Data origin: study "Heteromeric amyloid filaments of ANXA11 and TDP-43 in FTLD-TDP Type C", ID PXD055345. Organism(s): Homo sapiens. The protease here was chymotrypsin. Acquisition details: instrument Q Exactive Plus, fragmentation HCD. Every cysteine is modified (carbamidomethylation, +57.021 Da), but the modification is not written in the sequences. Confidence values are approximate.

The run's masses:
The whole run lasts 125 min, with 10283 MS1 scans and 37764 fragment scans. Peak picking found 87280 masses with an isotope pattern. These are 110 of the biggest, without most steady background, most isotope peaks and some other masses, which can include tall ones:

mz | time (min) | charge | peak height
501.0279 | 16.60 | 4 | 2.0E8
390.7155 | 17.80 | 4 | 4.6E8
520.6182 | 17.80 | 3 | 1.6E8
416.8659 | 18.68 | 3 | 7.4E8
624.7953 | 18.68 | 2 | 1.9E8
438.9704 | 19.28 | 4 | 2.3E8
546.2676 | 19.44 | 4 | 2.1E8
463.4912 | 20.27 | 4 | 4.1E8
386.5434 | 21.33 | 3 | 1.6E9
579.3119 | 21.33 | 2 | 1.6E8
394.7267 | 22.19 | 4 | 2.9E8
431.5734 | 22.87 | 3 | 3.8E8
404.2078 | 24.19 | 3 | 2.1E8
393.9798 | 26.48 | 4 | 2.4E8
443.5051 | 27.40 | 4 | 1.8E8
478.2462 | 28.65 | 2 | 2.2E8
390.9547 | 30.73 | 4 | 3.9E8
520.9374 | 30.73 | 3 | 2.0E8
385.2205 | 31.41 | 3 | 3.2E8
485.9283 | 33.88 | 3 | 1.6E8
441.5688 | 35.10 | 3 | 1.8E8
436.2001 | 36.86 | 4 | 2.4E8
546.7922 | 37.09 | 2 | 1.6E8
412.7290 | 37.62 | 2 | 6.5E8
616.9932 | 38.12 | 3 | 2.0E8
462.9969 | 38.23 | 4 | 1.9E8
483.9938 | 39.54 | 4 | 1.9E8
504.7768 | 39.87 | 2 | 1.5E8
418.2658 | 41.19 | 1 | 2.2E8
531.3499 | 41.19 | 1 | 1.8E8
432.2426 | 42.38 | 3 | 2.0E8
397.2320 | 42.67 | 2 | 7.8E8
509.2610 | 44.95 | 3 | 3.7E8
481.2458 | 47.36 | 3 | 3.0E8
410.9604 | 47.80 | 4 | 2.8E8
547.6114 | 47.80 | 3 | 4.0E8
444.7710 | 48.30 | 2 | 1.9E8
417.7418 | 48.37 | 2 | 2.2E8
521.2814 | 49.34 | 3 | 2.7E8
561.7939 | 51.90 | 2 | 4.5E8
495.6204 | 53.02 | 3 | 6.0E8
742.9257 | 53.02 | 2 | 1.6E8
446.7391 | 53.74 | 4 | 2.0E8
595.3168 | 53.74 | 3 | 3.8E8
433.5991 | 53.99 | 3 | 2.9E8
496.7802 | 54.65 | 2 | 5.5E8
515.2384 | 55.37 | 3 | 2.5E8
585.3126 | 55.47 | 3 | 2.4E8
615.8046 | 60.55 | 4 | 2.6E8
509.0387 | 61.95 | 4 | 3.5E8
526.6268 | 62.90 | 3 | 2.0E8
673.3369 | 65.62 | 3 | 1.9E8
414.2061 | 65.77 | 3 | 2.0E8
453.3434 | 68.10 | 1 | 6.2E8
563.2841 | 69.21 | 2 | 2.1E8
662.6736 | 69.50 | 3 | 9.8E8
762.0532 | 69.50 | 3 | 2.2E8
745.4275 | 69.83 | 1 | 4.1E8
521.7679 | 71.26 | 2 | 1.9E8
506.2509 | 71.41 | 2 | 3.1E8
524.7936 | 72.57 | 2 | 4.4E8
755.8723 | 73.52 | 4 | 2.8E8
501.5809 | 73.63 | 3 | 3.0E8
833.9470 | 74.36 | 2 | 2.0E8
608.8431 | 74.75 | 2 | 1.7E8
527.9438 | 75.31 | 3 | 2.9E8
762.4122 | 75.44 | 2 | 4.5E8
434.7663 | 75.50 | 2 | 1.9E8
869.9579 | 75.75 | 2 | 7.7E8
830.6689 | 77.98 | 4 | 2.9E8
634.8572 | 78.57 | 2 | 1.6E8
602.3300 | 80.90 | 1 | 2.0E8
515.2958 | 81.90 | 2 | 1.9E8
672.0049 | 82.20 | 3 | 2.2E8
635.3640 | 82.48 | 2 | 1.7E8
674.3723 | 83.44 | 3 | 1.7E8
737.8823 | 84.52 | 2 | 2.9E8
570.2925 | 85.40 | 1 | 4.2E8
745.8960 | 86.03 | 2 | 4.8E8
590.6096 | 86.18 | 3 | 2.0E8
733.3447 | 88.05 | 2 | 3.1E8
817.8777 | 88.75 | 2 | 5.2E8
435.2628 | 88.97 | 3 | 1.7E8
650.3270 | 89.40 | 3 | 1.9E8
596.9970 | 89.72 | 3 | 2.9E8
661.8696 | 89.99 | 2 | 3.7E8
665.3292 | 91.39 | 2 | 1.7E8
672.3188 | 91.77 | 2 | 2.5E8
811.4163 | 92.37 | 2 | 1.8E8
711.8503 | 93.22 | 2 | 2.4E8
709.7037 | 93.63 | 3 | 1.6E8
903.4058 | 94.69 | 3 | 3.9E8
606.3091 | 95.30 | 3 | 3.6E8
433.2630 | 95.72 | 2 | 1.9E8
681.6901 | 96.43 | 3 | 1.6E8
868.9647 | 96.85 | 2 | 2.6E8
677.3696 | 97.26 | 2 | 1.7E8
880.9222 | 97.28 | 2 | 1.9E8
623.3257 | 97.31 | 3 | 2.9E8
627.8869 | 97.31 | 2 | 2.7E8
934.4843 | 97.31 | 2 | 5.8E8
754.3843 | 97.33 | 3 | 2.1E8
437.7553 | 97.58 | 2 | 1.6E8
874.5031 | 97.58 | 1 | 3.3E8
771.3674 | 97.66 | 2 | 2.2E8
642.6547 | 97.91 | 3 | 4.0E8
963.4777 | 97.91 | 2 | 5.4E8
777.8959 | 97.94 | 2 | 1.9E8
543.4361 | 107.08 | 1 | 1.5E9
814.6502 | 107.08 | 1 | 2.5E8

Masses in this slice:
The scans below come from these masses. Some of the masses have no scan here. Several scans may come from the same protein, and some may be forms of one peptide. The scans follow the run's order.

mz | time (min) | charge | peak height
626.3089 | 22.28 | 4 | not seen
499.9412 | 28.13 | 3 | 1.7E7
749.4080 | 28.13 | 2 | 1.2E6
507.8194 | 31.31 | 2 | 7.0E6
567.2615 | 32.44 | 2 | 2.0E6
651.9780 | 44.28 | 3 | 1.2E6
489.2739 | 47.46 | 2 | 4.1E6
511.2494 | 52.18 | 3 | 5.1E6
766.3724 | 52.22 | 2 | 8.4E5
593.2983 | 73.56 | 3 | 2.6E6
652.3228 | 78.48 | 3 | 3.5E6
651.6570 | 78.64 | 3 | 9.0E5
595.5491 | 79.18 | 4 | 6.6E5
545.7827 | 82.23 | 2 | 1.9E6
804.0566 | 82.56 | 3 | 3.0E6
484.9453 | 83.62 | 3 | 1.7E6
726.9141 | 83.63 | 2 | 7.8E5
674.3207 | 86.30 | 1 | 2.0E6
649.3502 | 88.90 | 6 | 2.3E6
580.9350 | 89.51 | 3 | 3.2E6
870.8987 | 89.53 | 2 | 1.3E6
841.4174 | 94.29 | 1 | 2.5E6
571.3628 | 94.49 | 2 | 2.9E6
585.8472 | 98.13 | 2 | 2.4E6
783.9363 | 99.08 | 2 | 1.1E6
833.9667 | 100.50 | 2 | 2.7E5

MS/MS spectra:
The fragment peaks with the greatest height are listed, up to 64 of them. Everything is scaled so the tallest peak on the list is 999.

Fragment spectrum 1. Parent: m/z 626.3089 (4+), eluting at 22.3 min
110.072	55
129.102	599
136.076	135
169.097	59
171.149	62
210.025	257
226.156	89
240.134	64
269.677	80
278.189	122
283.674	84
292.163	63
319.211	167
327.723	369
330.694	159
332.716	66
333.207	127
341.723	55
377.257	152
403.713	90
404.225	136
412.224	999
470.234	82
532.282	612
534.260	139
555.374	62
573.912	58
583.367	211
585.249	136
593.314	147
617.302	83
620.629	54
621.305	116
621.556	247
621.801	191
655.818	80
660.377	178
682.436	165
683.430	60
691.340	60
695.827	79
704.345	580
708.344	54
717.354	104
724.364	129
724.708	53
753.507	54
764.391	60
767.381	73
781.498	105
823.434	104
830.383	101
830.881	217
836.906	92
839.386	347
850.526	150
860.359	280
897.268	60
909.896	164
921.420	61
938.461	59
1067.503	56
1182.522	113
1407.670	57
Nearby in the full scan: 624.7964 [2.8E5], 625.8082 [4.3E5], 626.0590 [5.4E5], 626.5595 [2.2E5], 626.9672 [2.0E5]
Possible identities: none found

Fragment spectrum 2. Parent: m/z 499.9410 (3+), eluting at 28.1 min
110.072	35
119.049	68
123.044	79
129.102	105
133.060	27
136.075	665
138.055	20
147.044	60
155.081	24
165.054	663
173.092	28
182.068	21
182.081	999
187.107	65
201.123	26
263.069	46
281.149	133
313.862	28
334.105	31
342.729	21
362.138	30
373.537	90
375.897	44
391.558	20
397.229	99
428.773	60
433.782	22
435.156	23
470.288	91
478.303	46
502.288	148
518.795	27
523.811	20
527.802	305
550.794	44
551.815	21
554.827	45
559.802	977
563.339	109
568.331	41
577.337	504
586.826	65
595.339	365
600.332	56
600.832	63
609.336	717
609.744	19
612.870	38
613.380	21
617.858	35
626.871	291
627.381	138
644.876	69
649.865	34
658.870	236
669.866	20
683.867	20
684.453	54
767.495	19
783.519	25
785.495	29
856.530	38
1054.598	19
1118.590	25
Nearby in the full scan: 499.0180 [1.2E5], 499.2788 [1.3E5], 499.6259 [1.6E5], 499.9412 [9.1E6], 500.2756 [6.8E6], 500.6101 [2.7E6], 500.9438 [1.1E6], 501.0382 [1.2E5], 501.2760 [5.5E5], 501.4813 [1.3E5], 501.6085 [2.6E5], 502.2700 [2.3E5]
Possible identities:
1. AKRKTVTAM[+15.9949]DVVY (very strong, 99%)
Peak annotations: 182.08 is y(1), 281.15 is y(2), 684.45 is b(6), 342.73 is b(6)++, 785.50 is b(7), 856.53 is b(8), 428.77 is b(8)++, 502.29 is b(9)++, 1118.59 is b(10), 559.80 is b(10)++, 609.34 is b(11)++, 658.87 is b(12)++, 1054.60 is b(10)-CH4SO, 550.79 is b(10)-H2O++, 600.33 is b(11)-H2O++, 649.87 is b(12)-H2O++, 155.08 is internal TA-H2O, 173.09 is internal TA, 201.12 is internal TV, 263.07 is internal M[+15.9949]D, 334.11 is internal AM[+15.9949]D, 362.14 is internal M[+15.9949]DV, 435.16 is internal TAM[+15.9949]D, 136.08 is imm(Y), 600.83 is b(11)-H2O++ iso1

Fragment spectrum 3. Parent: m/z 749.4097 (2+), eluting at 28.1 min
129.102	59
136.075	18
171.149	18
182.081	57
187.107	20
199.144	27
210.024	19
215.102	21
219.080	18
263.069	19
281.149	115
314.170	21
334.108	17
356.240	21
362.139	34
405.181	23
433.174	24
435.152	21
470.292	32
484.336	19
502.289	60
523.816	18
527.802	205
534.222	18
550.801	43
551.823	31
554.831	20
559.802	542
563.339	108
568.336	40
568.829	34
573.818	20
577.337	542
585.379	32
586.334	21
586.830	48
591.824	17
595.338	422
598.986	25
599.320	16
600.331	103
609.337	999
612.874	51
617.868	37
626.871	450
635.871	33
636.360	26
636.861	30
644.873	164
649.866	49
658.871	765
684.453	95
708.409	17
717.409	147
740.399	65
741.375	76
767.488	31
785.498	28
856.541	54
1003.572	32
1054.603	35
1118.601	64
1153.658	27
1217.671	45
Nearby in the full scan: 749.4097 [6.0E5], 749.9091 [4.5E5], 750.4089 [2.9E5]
The same neutral mass as scan 2, at another charge and at about the same time. The peaks in common include scan 2's b(8), b(9)++, b(10), b(10)++, b(11)++, b(12)++, y(1) and y(2).
Possible identities:
1. AKRKTVTAM[+15.9949]DVVY (very strong, 99%)
Peak annotations: 182.08 is y(1), 281.15 is y(2), 356.24 is b(3), 484.34 is b(4), 585.38 is b(5), 684.45 is b(6), 785.50 is b(7), 856.54 is b(8), 1003.57 is b(9), 502.29 is b(9)++, 1118.60 is b(10), 559.80 is b(10)++, 1217.67 is b(11), 609.34 is b(11)++, 658.87 is b(12)++, 767.49 is b(7)-H2O, 1054.60 is b(10)-CH4SO, 550.80 is b(10)-H2O++, 600.33 is b(11)-H2O++, 649.87 is b(12)-H2O++, 717.41 is precursor-CH4SO++, 740.40 is precursor-H2O++, 171.15 is internal VV-CO, 187.11 is internal DV-CO, 199.14 is internal VV, 215.10 is internal DV, 219.08 is internal AM[+15.9949], 263.07 is internal M[+15.9949]D, 314.17 is internal DVV, 334.11 is internal AM[+15.9949]D, 362.14 is internal M[+15.9949]DV, 433.17 is internal AM[+15.9949]DV, 435.15 is internal TAM[+15.9949]D, 136.08 is imm(Y)

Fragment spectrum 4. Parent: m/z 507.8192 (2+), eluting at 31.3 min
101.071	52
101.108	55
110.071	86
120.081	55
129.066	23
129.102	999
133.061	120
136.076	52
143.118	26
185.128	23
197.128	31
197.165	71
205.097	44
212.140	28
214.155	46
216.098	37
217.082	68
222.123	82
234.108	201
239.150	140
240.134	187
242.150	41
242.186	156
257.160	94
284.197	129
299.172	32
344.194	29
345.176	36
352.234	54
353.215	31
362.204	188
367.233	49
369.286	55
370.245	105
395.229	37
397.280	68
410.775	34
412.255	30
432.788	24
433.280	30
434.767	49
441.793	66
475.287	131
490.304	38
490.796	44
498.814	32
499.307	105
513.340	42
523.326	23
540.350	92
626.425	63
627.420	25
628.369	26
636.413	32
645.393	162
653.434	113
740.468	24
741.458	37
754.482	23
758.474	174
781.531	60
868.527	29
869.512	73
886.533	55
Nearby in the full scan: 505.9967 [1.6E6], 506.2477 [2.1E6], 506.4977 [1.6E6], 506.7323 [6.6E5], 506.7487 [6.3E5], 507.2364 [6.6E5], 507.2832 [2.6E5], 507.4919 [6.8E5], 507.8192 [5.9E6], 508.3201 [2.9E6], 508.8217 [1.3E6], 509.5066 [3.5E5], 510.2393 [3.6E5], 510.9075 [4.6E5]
Possible identities:
1. KQIGIIKTN (very strong, 99%)
Peak annotations: 133.06 is y(1), 234.11 is y(2), 362.20 is y(3), 475.29 is y(4), 645.39 is y(6), 758.47 is y(7), 886.53 is y(8), 257.16 is b(2), 370.25 is b(3), 540.35 is b(5), 653.43 is b(6), 781.53 is b(7), 441.79 is b(8)++, 216.10 is y(2)-H2O, 217.08 is y(2)-NH3, 344.19 is y(3)-H2O, 345.18 is y(3)-NH3, 628.37 is y(6)-NH3, 740.47 is y(7)-H2O, 868.53 is y(8)-H2O, 869.51 is y(8)-NH3, 434.77 is y(8)-H2O++, 239.15 is b(2)-H2O, 240.13 is b(2)-NH3, 352.23 is b(3)-H2O, 353.22 is b(3)-NH3, 523.33 is b(5)-NH3, 636.41 is b(6)-NH3, 432.79 is b(8)-H2O++, 433.28 is b(8)-NH3++, 101.11 is a(1), 498.81 is precursor-H2O++, 499.31 is precursor-NH3++, 214.16 is internal QI-CO, 242.15 is internal QI, 242.19 is internal IK, 284.20 is internal IGI, 299.17 is internal QIG, 397.28 is internal IGII, 412.26 is internal QIGI, 101.07 is imm(Q)

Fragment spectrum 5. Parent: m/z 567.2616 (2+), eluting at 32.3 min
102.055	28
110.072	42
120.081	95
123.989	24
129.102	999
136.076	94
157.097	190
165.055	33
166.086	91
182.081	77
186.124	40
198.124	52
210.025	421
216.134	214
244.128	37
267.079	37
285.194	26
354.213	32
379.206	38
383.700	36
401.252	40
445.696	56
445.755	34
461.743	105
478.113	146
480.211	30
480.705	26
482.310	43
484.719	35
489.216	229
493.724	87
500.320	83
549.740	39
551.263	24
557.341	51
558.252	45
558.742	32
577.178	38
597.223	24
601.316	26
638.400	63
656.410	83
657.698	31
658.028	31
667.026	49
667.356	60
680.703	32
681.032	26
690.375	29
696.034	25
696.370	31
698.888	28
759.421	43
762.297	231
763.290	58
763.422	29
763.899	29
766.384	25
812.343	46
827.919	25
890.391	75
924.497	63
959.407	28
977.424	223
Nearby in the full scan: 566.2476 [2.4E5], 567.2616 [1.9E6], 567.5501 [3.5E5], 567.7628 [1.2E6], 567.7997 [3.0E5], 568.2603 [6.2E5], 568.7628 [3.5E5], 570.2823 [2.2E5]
Possible identities: no reliable match

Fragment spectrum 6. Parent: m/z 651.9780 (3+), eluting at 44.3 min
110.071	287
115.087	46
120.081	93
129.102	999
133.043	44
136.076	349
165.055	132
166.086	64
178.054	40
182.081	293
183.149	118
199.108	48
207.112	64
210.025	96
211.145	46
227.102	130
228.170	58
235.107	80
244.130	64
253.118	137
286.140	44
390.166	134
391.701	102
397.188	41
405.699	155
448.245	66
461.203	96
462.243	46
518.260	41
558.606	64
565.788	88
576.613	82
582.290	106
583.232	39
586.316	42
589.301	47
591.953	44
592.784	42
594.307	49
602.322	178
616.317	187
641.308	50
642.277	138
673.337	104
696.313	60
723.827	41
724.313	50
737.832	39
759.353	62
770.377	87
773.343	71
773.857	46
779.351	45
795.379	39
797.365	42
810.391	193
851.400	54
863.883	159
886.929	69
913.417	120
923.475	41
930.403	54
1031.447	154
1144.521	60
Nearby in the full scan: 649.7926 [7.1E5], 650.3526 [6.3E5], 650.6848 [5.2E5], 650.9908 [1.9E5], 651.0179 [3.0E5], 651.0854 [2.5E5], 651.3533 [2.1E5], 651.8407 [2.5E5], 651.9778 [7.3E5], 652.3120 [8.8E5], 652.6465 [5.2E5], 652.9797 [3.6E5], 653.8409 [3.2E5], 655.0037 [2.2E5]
Possible identities:
1. KVGEVCHITCKPEYAY (very strong, 99%)
Peak annotations: 182.08 is y(1), 253.12 is y(2), 642.28 is y(5), 770.38 is y(6), 930.40 is y(7), 1031.45 is y(8), 1144.52 is y(9), 641.31 is y(10)++, 863.88 is y(14)++, 913.42 is y(15)++, 228.17 is b(2), 673.34 is b(6), 810.39 is b(7), 405.70 is b(7)++, 923.48 is b(8), 462.24 is b(8)++, 592.78 is b(10)++, 851.40 is b(14)++, 886.93 is b(15)++, 235.11 is y(2)-H2O, 211.15 is b(2)-NH3, 199.11 is b(4)-NH3++, 397.19 is b(7)-NH3++, 227.10 is internal PE, 286.14 is internal VGE, 390.17 is internal PEY, 461.20 is internal PEYA, 518.26 is internal KPEY, 110.07 is imm(H), 133.04 is imm(C(cam)), 136.08 is imm(Y)

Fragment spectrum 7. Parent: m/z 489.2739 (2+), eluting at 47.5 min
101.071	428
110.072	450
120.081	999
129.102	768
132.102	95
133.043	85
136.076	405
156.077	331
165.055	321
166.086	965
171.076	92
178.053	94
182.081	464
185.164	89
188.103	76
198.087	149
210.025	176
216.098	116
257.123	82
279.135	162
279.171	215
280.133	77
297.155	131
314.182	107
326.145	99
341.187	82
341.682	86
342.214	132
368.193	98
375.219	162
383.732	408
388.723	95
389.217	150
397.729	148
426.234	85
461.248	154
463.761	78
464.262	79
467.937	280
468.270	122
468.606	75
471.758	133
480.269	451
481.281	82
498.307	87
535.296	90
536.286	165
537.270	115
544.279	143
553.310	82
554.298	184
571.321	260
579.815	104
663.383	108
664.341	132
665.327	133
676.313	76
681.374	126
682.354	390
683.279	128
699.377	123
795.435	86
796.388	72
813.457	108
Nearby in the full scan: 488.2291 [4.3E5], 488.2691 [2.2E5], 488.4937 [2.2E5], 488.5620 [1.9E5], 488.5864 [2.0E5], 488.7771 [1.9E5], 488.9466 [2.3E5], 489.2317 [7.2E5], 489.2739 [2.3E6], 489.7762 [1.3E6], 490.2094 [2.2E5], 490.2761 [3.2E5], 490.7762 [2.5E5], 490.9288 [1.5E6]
Possible identities:
1. QSVKQQLF (very strong, 99%)
Peak annotations: 166.09 is y(1), 279.17 is y(2), 663.38 is y(5), 216.10 is b(2), 571.32 is b(5), 699.38 is b(6), 389.22 is y(3)-H2O, 198.09 is b(2)-H2O, 297.16 is b(3)-H2O, 426.23 is b(4)-NH3, 553.31 is b(5)-H2O, 554.30 is b(5)-NH3, 681.37 is b(6)-H2O, 682.35 is b(6)-NH3, 341.19 is b(6)-H2O++, 341.68 is b(6)-NH3++, 795.44 is b(7)-NH3, 397.73 is b(7)-H2O++, 101.07 is a(1), 188.10 is a(2), 480.27 is precursor-H2O++, 257.12 is internal QQ, 498.31 is internal KQQL, 120.08 is imm(F)

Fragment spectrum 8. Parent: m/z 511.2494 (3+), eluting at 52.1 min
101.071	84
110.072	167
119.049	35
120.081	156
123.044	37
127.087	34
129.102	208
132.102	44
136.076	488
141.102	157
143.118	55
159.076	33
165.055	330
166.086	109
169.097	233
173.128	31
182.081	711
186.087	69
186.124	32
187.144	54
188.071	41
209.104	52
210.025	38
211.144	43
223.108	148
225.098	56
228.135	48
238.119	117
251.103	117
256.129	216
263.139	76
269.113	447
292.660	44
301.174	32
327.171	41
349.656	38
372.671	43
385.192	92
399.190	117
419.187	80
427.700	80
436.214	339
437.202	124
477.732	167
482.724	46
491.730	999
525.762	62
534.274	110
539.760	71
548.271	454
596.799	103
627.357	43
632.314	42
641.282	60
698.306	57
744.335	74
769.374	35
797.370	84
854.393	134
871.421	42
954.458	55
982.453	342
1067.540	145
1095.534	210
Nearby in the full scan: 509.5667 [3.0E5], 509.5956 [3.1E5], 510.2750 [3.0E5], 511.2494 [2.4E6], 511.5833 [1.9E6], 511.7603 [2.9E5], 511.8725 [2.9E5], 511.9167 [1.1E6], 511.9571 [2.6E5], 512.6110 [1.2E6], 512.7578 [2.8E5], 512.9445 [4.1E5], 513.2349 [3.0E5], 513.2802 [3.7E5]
Possible identities:
1. SHRMEGVGQLPASY (very strong, 99%)
Peak annotations: 182.08 is y(1), 269.11 is y(2), 437.20 is y(4), 225.10 is b(2), 641.28 is b(5), 698.31 is b(6), 349.66 is b(6)++, 797.37 is b(7), 399.19 is b(7)++, 854.39 is b(8), 427.70 is b(8)++, 982.45 is b(9), 491.73 is b(9)++, 1095.53 is b(10), 548.27 is b(10)++, 596.80 is b(11)++, 632.31 is b(12)++, 251.10 is y(2)-H2O, 482.72 is b(9)-H2O++, 539.76 is b(10)-NH3++, 769.37 is a(7), 954.46 is a(9), 1067.54 is a(10), 141.10 is internal PA-CO, 159.08 is internal AS, 169.10 is internal PA, 186.09 is internal GQ, 211.14 is internal LP, 238.12 is internal PAS-H2O, 256.13 is internal PAS, 101.07 is imm(Q), 110.07 is imm(H), 136.08 is imm(Y)

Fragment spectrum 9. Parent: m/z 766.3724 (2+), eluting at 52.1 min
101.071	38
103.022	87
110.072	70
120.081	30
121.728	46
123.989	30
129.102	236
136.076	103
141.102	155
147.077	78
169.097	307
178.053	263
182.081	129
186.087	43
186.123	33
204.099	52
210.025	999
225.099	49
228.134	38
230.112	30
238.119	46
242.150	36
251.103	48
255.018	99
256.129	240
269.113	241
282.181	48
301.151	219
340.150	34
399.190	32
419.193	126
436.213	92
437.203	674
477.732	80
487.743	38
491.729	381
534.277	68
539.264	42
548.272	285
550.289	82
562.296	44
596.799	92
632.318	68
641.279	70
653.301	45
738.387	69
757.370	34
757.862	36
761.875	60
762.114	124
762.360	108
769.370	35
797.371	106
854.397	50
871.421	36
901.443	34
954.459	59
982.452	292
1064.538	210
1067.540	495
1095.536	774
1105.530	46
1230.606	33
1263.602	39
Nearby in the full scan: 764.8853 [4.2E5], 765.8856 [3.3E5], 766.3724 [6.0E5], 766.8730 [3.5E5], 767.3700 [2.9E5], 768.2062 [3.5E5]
The same neutral mass as scan 8, at another charge and at about the same time. Shared peaks include scan 8's b(9)++, b(10), b(10)++, b(11)++, b(12)++, y(1), y(2) and y(4).
Possible identities:
1. SHRMEGVGQLPASY (very strong, 99%)
Peak annotations: 182.08 is y(1), 269.11 is y(2), 340.15 is y(3), 437.20 is y(4), 550.29 is y(5), 225.10 is b(2), 641.28 is b(5), 797.37 is b(7), 399.19 is b(7)++, 854.40 is b(8), 982.45 is b(9), 491.73 is b(9)++, 1095.54 is b(10), 548.27 is b(10)++, 596.80 is b(11)++, 632.32 is b(12)++, 251.10 is y(2)-H2O, 419.19 is y(4)-H2O, 539.26 is b(10)-H2O++, 954.46 is a(9), 1067.54 is a(10), 757.37 is precursor-H2O++, 757.86 is precursor-NH3++, 141.10 is internal PA-CO, 169.10 is internal PA, 186.09 is internal GQ, 238.12 is internal PAS-H2O, 242.15 is internal QL, 256.13 is internal PAS, 282.18 is internal LPA, 101.07 is imm(Q), 110.07 is imm(H), 136.08 is imm(Y)

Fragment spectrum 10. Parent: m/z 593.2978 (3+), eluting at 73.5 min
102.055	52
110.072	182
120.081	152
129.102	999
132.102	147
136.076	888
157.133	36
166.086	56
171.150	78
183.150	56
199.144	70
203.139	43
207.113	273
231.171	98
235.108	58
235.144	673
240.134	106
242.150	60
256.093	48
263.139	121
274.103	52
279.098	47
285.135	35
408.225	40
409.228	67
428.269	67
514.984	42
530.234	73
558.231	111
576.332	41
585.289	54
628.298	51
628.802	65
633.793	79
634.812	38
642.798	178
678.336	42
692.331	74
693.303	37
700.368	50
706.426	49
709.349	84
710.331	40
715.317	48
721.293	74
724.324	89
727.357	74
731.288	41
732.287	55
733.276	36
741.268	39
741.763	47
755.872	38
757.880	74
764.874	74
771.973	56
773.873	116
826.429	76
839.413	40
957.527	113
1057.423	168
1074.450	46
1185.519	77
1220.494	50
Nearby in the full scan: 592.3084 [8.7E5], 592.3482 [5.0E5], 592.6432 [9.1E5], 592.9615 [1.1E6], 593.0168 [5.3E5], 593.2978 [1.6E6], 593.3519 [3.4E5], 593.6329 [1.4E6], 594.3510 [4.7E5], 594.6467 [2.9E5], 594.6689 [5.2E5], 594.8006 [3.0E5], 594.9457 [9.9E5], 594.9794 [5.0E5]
Possible identities:
1. VYDSAFHPDTGEKVVL picked at isotope +1 (strong, 90%)
Peak annotations: 132.10 is y(1), 231.17 is y(2), 957.53 is y(9), 700.37 is y(13)++, 757.88 is y(14)++, 839.41 is y(15)++, 263.14 is b(2), 724.32 is b(13)++, 715.32 is b(13)-H2O++, 235.14 is a(2), 256.09 is internal DSA-H2O, 274.10 is internal DSA, 628.30 is internal PDTGEK, 102.06 is imm(E), 110.07 is imm(H), 120.08 is imm(F), 136.08 is imm(Y)

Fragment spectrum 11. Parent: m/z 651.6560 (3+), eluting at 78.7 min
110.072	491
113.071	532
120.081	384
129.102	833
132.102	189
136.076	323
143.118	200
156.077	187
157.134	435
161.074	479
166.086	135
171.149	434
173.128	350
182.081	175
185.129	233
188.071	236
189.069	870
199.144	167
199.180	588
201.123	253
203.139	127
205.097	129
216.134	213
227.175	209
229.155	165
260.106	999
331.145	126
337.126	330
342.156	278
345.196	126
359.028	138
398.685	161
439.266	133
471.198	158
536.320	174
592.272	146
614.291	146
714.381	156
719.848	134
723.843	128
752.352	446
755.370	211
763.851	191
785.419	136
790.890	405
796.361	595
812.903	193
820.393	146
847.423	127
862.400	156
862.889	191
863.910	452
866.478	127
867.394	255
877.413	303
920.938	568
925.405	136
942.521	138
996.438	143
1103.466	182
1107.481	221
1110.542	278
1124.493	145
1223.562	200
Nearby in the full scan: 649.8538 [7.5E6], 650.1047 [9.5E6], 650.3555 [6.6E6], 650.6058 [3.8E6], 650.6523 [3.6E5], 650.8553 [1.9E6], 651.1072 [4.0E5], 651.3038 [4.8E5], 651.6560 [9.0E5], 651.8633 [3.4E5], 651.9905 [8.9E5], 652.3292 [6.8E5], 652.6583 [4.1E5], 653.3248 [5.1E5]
Possible identities:
1. GMAIAASKVQEAPIDEHW (very strong, 99%)
Peak annotations: 205.10 is y(1), 342.16 is y(2), 471.20 is y(3), 796.36 is y(6), 398.69 is y(6)++, 867.39 is y(7), 996.44 is y(8), 1124.49 is y(9), 1223.56 is y(10), 719.85 is y(12)++, 755.37 is y(13)++, 790.89 is y(14)++, 847.42 is y(15)++, 189.07 is b(2), 260.11 is b(3), 1107.48 is y(9)-NH3, 161.07 is a(2), 592.27 is internal PIDEH, 110.07 is imm(H)

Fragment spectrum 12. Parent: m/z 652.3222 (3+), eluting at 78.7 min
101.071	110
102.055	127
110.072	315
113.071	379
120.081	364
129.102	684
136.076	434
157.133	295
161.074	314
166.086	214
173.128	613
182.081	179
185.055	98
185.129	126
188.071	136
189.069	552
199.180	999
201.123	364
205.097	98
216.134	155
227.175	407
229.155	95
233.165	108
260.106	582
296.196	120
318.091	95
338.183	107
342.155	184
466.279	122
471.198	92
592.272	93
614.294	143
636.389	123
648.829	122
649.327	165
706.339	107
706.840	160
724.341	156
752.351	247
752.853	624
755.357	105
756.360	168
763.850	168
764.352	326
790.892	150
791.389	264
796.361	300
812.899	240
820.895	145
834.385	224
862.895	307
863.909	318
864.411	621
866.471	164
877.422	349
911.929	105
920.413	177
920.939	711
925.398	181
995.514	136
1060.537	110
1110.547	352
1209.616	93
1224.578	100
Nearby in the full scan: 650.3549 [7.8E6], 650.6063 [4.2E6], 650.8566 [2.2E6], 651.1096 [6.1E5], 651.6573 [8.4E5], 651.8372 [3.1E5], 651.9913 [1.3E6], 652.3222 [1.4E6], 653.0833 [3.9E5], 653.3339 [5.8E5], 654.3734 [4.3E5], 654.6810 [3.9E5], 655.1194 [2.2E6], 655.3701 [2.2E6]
Possible identities:
1. GMAIAASKVQEAPIDEHW picked at isotope +2 (strong, 90%)
Peak annotations: 205.10 is y(1), 342.16 is y(2), 471.20 is y(3), 796.36 is y(6), 790.89 is y(14)++, 189.07 is b(2), 260.11 is b(3), 161.07 is a(2), 101.07 is imm(Q), 102.06 is imm(E), 110.07 is imm(H), 791.39 is y(14)++ iso1

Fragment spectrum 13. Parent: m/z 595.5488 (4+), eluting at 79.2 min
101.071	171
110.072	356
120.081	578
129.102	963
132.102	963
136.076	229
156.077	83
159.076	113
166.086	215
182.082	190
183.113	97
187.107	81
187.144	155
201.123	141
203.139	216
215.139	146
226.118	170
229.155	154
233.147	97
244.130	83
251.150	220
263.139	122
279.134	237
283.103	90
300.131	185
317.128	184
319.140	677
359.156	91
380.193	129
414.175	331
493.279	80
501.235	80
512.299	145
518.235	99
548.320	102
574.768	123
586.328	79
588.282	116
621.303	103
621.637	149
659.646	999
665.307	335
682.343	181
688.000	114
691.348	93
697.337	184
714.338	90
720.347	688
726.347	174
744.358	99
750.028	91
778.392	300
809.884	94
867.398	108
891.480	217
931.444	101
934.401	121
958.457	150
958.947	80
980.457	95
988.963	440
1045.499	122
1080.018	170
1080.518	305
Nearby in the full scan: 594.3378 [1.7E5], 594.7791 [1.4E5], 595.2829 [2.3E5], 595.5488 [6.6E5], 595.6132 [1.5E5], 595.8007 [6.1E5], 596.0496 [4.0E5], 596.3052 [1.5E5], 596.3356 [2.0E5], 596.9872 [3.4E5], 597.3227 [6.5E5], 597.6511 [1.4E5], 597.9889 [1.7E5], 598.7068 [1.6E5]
Possible identities:
1. DKDAGKRDDFIGRCQVDLSAL (very strong, 98%)
Peak annotations: 132.10 is y(1), 203.14 is y(2), 244.13 is b(2), 359.16 is b(3), 501.24 is b(9)++, 574.77 is b(10)++, 588.28 is b(15)+++, 931.44 is b(16)++, 621.30 is b(16)+++, 988.96 is b(17)++, 659.65 is b(17)+++, 1045.50 is b(18)++, 697.34 is b(18)+++, 726.35 is b(19)+++, 750.03 is b(20)+++, 226.12 is b(2)-H2O, 980.46 is b(17)-NH3++, 1080.02 is b(19)-H2O++, 1080.52 is b(19)-NH3++, 101.07 is imm(Q), 120.08 is imm(F), 621.64 is b(16)+++ iso1

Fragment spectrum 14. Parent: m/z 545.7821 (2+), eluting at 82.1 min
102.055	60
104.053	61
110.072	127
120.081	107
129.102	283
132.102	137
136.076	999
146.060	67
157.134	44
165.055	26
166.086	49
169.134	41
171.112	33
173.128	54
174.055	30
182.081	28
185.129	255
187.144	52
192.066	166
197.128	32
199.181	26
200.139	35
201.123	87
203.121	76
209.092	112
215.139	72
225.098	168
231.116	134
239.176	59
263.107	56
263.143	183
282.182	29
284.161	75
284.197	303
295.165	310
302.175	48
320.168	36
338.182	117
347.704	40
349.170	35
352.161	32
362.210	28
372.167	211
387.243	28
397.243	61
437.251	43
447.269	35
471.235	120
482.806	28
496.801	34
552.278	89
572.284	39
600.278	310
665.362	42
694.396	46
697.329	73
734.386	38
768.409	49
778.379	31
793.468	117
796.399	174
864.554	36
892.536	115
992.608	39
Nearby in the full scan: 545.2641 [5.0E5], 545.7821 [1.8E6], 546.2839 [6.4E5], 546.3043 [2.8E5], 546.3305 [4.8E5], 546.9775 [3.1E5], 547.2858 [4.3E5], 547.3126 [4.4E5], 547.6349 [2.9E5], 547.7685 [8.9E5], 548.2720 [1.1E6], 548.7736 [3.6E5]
Possible identities:
1. SHFVEPVYL (very strong, 99%)
Peak annotations: 132.10 is y(1), 295.17 is y(2), 225.10 is b(2), 372.17 is b(3), 471.24 is b(4), 600.28 is b(5), 697.33 is b(6), 349.17 is b(6)++, 796.40 is b(7), 572.28 is a(5), 768.41 is a(7), 169.13 is internal PV-CO, 197.13 is internal PV, 102.06 is imm(E), 110.07 is imm(H), 120.08 is imm(F), 136.08 is imm(Y)

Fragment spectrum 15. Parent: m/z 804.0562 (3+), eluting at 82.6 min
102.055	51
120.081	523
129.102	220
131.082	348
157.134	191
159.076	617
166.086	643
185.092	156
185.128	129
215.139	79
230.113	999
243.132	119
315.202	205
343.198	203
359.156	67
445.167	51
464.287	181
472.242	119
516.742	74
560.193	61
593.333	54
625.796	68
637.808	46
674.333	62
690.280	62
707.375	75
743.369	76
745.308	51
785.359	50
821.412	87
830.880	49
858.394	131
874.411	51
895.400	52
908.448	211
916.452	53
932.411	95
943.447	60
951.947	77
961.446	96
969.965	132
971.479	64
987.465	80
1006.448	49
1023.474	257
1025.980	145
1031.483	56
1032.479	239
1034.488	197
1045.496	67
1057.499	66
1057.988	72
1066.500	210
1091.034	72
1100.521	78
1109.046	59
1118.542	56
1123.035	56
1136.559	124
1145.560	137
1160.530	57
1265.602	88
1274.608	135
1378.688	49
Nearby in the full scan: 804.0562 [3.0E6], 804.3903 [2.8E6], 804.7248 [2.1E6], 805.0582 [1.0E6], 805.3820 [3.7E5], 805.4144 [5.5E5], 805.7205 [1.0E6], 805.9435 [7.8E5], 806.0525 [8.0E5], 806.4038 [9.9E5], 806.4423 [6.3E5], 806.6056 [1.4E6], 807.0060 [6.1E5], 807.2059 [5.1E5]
Possible identities:
1. SAAIESCNKALELDSNNEKGLF (very strong, 99%)
Peak annotations: 166.09 is y(1), 464.29 is y(4), 593.33 is y(5), 707.38 is y(6), 821.41 is y(7), 908.45 is y(8), 1023.47 is y(9), 1136.56 is y(10), 1265.60 is y(11), 1378.69 is y(12), 969.97 is y(17)++, 1034.49 is y(18)++, 1091.03 is y(19)++, 159.08 is b(2), 230.11 is b(3), 343.20 is b(4), 472.24 is b(5), 961.45 is b(9), 1032.48 is b(10), 516.74 is b(10)++, 1145.56 is b(11), 1274.61 is b(12), 637.81 is b(12)++, 1066.50 is b(20)++, 1123.04 is b(21)++, 1006.45 is y(9)-NH3, 1118.54 is y(10)-H2O, 1025.98 is y(18)-NH3++, 1057.50 is b(20)-H2O++, 1057.99 is b(20)-NH3++, 131.08 is a(2), 315.20 is a(4), 157.13 is internal AI-CO, 185.13 is internal AI, 215.14 is internal IE-CO, 243.13 is internal IE, 445.17 is internal SNNE, 102.06 is imm(E), 120.08 is imm(F)

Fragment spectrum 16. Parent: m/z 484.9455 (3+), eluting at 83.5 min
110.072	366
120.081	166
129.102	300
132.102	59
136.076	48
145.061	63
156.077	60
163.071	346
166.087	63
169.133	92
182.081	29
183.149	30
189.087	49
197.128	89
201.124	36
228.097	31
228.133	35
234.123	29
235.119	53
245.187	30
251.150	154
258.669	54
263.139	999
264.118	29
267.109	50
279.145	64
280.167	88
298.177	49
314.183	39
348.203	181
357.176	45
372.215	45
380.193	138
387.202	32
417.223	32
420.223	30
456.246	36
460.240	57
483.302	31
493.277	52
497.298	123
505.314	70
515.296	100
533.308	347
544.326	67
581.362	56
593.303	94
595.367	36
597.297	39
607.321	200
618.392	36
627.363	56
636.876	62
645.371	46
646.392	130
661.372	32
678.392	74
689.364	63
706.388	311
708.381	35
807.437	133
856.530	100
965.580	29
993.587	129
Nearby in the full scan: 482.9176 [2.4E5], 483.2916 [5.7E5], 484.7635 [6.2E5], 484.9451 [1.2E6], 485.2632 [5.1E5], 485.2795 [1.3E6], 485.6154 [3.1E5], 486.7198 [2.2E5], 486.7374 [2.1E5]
Possible identities:
1. KFGSLLPIHPVTSG (very strong, 99%)
Peak annotations: 163.07 is y(2), 264.12 is y(3), 460.24 is y(5), 597.30 is y(6), 807.44 is y(8), 420.22 is b(4), 533.31 is b(5), 646.39 is b(6), 856.53 is b(8), 993.59 is b(9), 497.30 is b(9)++, 145.06 is y(2)-H2O, 515.30 is b(5)-H2O, 636.88 is b(12)-H2O++, 505.31 is a(5), 280.17 is internal PVT-H2O, 298.18 is internal PVT, 348.20 is internal PIH, 544.33 is internal PIHPV, 645.37 is internal PIHPVT, 110.07 is imm(H), 120.08 is imm(F)

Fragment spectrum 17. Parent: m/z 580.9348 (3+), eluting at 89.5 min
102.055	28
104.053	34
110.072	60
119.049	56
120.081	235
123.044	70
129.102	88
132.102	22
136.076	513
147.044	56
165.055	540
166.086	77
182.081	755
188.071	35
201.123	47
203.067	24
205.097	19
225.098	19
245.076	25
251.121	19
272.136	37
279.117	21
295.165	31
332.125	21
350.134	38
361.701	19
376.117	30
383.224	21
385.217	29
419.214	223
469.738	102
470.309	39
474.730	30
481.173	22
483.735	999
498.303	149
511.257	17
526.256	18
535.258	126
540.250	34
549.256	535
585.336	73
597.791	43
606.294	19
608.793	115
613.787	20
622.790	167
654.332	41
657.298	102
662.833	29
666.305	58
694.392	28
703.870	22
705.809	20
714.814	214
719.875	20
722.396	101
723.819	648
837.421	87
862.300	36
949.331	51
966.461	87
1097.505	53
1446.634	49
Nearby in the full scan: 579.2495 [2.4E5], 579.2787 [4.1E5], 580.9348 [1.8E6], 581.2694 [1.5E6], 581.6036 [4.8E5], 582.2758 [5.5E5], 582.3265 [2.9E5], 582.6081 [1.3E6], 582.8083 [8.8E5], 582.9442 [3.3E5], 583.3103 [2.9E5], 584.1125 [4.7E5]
Possible identities:
1. RDLISHDEMFSDIY (very strong, 99%)
Peak annotations: 182.08 is y(1), 295.17 is y(2), 272.14 is b(2), 385.22 is b(3), 498.30 is b(4), 585.34 is b(5), 722.40 is b(6), 361.70 is b(6)++, 837.42 is b(7), 419.21 is b(7)++, 966.46 is b(8), 483.74 is b(8)++, 1097.51 is b(9), 549.26 is b(9)++, 622.79 is b(10)++, 666.31 is b(11)++, 1446.63 is b(12), 723.82 is b(12)++, 474.73 is b(8)-H2O++, 540.25 is b(9)-H2O++, 613.79 is b(10)-H2O++, 657.30 is b(11)-H2O++, 714.81 is b(12)-H2O++, 470.31 is a(4), 201.12 is internal IS, 203.07 is internal SD, 225.10 is internal SH, 245.08 is internal DE, 251.12 is internal MF-CO, 279.12 is internal MF, 332.13 is internal FSD-H2O, 350.13 is internal FSD, 376.12 is internal DEM, 481.17 is internal MFSD, 102.06 is imm(E), 104.05 is imm(M), 110.07 is imm(H), 120.08 is imm(F), 136.08 is imm(Y)

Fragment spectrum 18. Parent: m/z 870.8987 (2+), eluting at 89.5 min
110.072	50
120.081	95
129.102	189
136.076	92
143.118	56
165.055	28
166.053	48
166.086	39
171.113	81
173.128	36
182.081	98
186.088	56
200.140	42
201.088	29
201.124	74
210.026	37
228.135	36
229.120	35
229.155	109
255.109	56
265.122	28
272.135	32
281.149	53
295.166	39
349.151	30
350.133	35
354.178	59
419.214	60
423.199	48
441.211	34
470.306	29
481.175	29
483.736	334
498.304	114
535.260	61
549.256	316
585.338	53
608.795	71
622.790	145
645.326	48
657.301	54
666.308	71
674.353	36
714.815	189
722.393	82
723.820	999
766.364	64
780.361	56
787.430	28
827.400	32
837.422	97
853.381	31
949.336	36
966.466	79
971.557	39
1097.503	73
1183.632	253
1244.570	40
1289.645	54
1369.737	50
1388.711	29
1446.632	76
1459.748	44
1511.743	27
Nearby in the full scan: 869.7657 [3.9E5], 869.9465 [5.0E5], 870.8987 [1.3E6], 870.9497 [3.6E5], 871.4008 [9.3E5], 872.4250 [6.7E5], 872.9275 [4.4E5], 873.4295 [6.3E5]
The same neutral mass as scan 17, at another charge and at about the same time. Recurring here: that scan's b(9), b(9)++, b(10)++, b(11)++, b(12), b(12)++, y(1) and y(2).
Possible identities:
1. RDLISHDEMFSDIY (very strong, 99%)
Peak annotations: 182.08 is y(1), 295.17 is y(2), 272.14 is b(2), 498.30 is b(4), 585.34 is b(5), 722.39 is b(6), 837.42 is b(7), 419.21 is b(7)++, 966.47 is b(8), 483.74 is b(8)++, 1097.50 is b(9), 549.26 is b(9)++, 1244.57 is b(10), 622.79 is b(10)++, 666.31 is b(11)++, 1446.63 is b(12), 723.82 is b(12)++, 780.36 is b(13)++, 255.11 is b(2)-NH3, 657.30 is b(11)-H2O++, 714.82 is b(12)-H2O++, 470.31 is a(4), 173.13 is internal IS-CO, 201.12 is internal IS, 229.12 is internal DL, 350.13 is internal FSD, 481.18 is internal MFSD, 110.07 is imm(H), 120.08 is imm(F), 136.08 is imm(Y)

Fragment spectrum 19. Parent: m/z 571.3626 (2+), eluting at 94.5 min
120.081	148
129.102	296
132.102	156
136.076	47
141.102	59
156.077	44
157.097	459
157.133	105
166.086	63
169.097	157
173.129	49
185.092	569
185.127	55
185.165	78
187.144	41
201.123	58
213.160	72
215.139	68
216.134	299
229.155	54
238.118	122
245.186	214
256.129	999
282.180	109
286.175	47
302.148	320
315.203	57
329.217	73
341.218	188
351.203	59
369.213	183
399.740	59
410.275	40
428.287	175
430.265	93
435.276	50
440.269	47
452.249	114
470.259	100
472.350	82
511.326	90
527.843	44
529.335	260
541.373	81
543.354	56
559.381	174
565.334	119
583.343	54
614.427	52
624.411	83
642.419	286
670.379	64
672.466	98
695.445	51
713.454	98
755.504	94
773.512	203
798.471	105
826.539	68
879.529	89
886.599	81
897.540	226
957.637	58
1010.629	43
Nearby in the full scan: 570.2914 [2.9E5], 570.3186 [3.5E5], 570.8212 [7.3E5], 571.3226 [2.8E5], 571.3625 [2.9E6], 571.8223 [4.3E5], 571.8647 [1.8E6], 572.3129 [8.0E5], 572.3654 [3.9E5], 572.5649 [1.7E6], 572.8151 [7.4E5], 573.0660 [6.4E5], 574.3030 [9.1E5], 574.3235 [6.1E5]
Possible identities:
1. SPALTISKVLL (very strong, 99%)
Peak annotations: 132.10 is y(1), 245.19 is y(2), 472.35 is y(4), 559.38 is y(5), 672.47 is y(6), 773.51 is y(7), 886.60 is y(8), 957.64 is y(9), 527.84 is y(10)++, 185.09 is b(2), 256.13 is b(3), 369.21 is b(4), 470.26 is b(5), 583.34 is b(6), 670.38 is b(7), 798.47 is b(8), 399.74 is b(8)++, 897.54 is b(9), 1010.63 is b(10), 541.37 is y(5)-H2O, 755.50 is y(7)-H2O, 238.12 is b(3)-H2O, 351.20 is b(4)-H2O, 452.25 is b(5)-H2O, 565.33 is b(6)-H2O, 879.53 is b(9)-H2O, 440.27 is b(9)-H2O++, 157.10 is a(2), 341.22 is a(4), 141.10 is internal PA-CO, 157.13 is internal AL-CO, 169.10 is internal PA, 173.13 is internal IS-CO, 185.13 is internal AL, 185.17 is internal VL-CO, 187.14 is internal LT-CO, 201.12 is internal IS, 213.16 is internal VL, 215.14 is internal LT, 216.13 is internal SK, 282.18 is internal PAL, 286.18 is internal ALT, 315.20 is internal SKV, 329.22 is internal ISK, 428.29 is internal ISKV, 430.27 is internal TISK

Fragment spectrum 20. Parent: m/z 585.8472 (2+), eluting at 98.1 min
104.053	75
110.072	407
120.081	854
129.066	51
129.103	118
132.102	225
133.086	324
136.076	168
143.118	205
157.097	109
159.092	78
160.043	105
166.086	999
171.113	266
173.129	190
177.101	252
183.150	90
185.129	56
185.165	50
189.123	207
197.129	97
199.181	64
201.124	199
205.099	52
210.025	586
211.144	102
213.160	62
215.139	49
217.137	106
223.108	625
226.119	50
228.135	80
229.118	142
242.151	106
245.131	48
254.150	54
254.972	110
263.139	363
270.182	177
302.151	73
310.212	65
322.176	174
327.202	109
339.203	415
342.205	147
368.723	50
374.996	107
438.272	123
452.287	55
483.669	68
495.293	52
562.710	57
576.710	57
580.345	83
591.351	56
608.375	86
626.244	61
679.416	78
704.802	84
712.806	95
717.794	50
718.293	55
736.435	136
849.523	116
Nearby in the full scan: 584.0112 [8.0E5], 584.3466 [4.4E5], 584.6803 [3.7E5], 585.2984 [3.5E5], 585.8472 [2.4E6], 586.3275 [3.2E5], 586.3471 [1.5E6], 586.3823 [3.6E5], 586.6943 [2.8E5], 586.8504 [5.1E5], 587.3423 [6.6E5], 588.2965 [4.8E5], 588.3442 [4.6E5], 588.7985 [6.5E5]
Possible identities:
1. LGAPLQVGLVGF (very strong, 99%)
Peak annotations: 166.09 is y(1), 223.11 is y(2), 322.18 is y(3), 591.35 is y(6), 171.11 is b(2), 242.15 is b(3), 339.20 is b(4), 452.29 is b(5), 580.35 is b(6), 679.42 is b(7), 736.44 is b(8), 849.52 is b(9), 205.10 is y(2)-H2O, 143.12 is a(2), 129.07 is internal GA, 129.10 is internal VG-CO, 157.10 is internal VG, 183.15 is internal PL-CO, 185.17 is internal LV-CO, 211.14 is internal PL, 213.16 is internal LV, 226.12 is internal GAP, 228.14 is internal QV, 270.18 is internal VGL, 327.20 is internal GLVG, 438.27 is internal PLQV, 495.29 is internal PLQVG, 608.38 is internal PLQVGL, 120.08 is imm(F)

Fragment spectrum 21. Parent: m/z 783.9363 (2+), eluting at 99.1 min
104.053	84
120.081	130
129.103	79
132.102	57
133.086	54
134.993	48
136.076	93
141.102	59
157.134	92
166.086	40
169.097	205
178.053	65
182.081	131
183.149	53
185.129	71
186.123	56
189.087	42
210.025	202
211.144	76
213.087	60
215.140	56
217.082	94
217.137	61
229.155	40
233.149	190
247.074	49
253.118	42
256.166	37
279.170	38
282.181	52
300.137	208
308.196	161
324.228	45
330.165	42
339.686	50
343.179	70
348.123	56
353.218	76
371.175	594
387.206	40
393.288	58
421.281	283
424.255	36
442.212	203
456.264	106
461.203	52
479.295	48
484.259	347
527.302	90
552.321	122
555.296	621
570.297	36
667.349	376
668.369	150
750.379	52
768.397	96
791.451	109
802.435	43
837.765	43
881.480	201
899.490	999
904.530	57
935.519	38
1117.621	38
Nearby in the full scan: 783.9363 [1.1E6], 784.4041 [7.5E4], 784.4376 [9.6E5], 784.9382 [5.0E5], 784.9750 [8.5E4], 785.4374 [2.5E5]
Possible identities:
1. AIPAMAIPPLIMDTL (very strong, 99%)
Peak annotations: 132.10 is y(1), 233.15 is y(2), 802.44 is y(7), 899.49 is y(8), 185.13 is b(2), 282.18 is b(3), 353.22 is b(4), 484.26 is b(5), 555.30 is b(6), 215.14 is y(2)-H2O, 330.17 is y(3)-H2O, 461.20 is y(4)-H2O, 881.48 is y(8)-H2O, 157.13 is a(2), 456.26 is a(5), 527.30 is a(6), 300.14 is internal PAM, 308.20 is internal IPP, 324.23 is internal PLI, 348.12 is internal MDT, 371.18 is internal PAMA, 387.21 is internal AMAI, 421.28 is internal IPPL, 552.32 is internal PPLIM, 570.30 is internal PLIMD, 667.35 is internal PPLIMD, 104.05 is imm(M)

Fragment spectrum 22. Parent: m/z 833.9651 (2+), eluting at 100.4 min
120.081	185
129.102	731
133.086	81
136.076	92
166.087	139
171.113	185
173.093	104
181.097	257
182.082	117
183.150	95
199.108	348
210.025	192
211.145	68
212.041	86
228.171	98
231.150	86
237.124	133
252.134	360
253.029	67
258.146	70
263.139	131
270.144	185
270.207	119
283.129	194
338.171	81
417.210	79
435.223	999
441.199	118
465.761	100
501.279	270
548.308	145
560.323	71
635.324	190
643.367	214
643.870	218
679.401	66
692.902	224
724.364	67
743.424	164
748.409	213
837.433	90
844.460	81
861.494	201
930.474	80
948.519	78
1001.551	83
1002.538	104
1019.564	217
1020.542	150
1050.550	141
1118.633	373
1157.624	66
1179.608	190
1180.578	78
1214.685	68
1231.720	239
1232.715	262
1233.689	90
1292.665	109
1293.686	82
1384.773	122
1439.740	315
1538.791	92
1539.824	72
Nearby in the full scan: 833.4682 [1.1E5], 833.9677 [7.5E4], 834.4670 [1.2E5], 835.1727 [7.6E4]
Possible identities:
1. KVFLENVIRDAVTY (very strong, 99%)
Peak annotations: 182.08 is y(1), 283.13 is y(2), 724.36 is y(6), 837.43 is y(7), 1050.55 is y(9), 1179.61 is y(10), 1292.67 is y(11), 1439.74 is y(12), 228.17 is b(2), 1214.69 is b(10), 643.37 is b(11)++, 1384.77 is b(12), 692.90 is b(12)++, 743.42 is b(13)++, 435.22 is y(4)-H2O, 211.15 is b(2)-NH3, 120.08 is imm(F), 136.08 is imm(Y), 643.87 is b(11)++ iso1

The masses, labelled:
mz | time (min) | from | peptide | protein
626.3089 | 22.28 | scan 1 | unknown | -
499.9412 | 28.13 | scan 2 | AKRKTVTAM[+15.9949]DVVY | H4C1
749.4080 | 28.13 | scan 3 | AKRKTVTAM[+15.9949]DVVY | H4C1
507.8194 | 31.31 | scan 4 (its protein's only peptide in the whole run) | KQIGIIKTN | FUS (or a close relative) (rests on one peptide)
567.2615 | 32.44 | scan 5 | unknown | -
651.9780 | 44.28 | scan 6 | KVGEVCHITCKPEYAY | FKBP4
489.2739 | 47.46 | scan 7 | QSVKQQLF | ADARB2
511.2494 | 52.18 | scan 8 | SHRMEGVGQLPASY | ADARB2
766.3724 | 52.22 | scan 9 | SHRMEGVGQLPASY | ADARB2
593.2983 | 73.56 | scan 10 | VYDSAFHPDTGEKVVL picked at isotope +1 | SFXN3
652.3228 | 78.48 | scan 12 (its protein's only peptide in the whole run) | GMAIAASKVQEAPIDEHW picked at isotope +2 | GAMT (rests on one peptide)
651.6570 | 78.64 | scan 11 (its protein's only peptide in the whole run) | GMAIAASKVQEAPIDEHW | GAMT (rests on one peptide)
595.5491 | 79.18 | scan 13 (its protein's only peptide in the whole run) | DKDAGKRDDFIGRCQVDLSAL | MCTP1 (rests on one peptide)
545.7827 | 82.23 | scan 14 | SHFVEPVYL | ADARB2
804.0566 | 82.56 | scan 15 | SAAIESCNKALELDSNNEKGLF | FKBP4
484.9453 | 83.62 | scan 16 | KFGSLLPIHPVTSG | PTPA
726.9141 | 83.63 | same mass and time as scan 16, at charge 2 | KFGSLLPIHPVTSG | PTPA
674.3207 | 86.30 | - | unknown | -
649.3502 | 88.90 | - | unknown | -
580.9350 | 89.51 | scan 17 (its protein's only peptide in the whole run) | RDLISHDEMFSDIY | TPT1 (rests on one peptide)
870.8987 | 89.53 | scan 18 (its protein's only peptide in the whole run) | RDLISHDEMFSDIY | TPT1 (rests on one peptide)
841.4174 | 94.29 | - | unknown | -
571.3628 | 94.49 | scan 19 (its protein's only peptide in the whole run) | SPALTISKVLL | UBE2D2 (or a close relative) (rests on one peptide)
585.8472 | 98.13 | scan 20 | LGAPLQVGLVGF | SFXN3
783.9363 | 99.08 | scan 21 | AIPAMAIPPLIMDTL | SFXN3
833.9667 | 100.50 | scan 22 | KVFLENVIRDAVTY | H4C1

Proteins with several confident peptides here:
- Scans 2, 3 and 22: 2 peptides of Histone H4 (H4C1, P62805). These scans cover residues 60-73 and 77-89 of its 103 residues.
- Scans 6 and 15: 2 peptides of Peptidyl-prolyl cis-trans isomerase FKBP4 (FKBP4, Q02790). These scans cover residues 98-113 and 336-357 of its 459 residues.
- Scans 7, 8, 9 and 14: 3 peptides of Double-stranded RNA-specific editase B2 (ADARB2, Q9NS39). These scans cover residues 573-581, 600-613 and 707-714 of its 739 residues.
- Scans 10, 20 and 21: 3 peptides of Sideroflexin-3 (SFXN3, Q9BWM7). These scans cover residues 73-88, 236-250 and 262-273 of its 321 residues.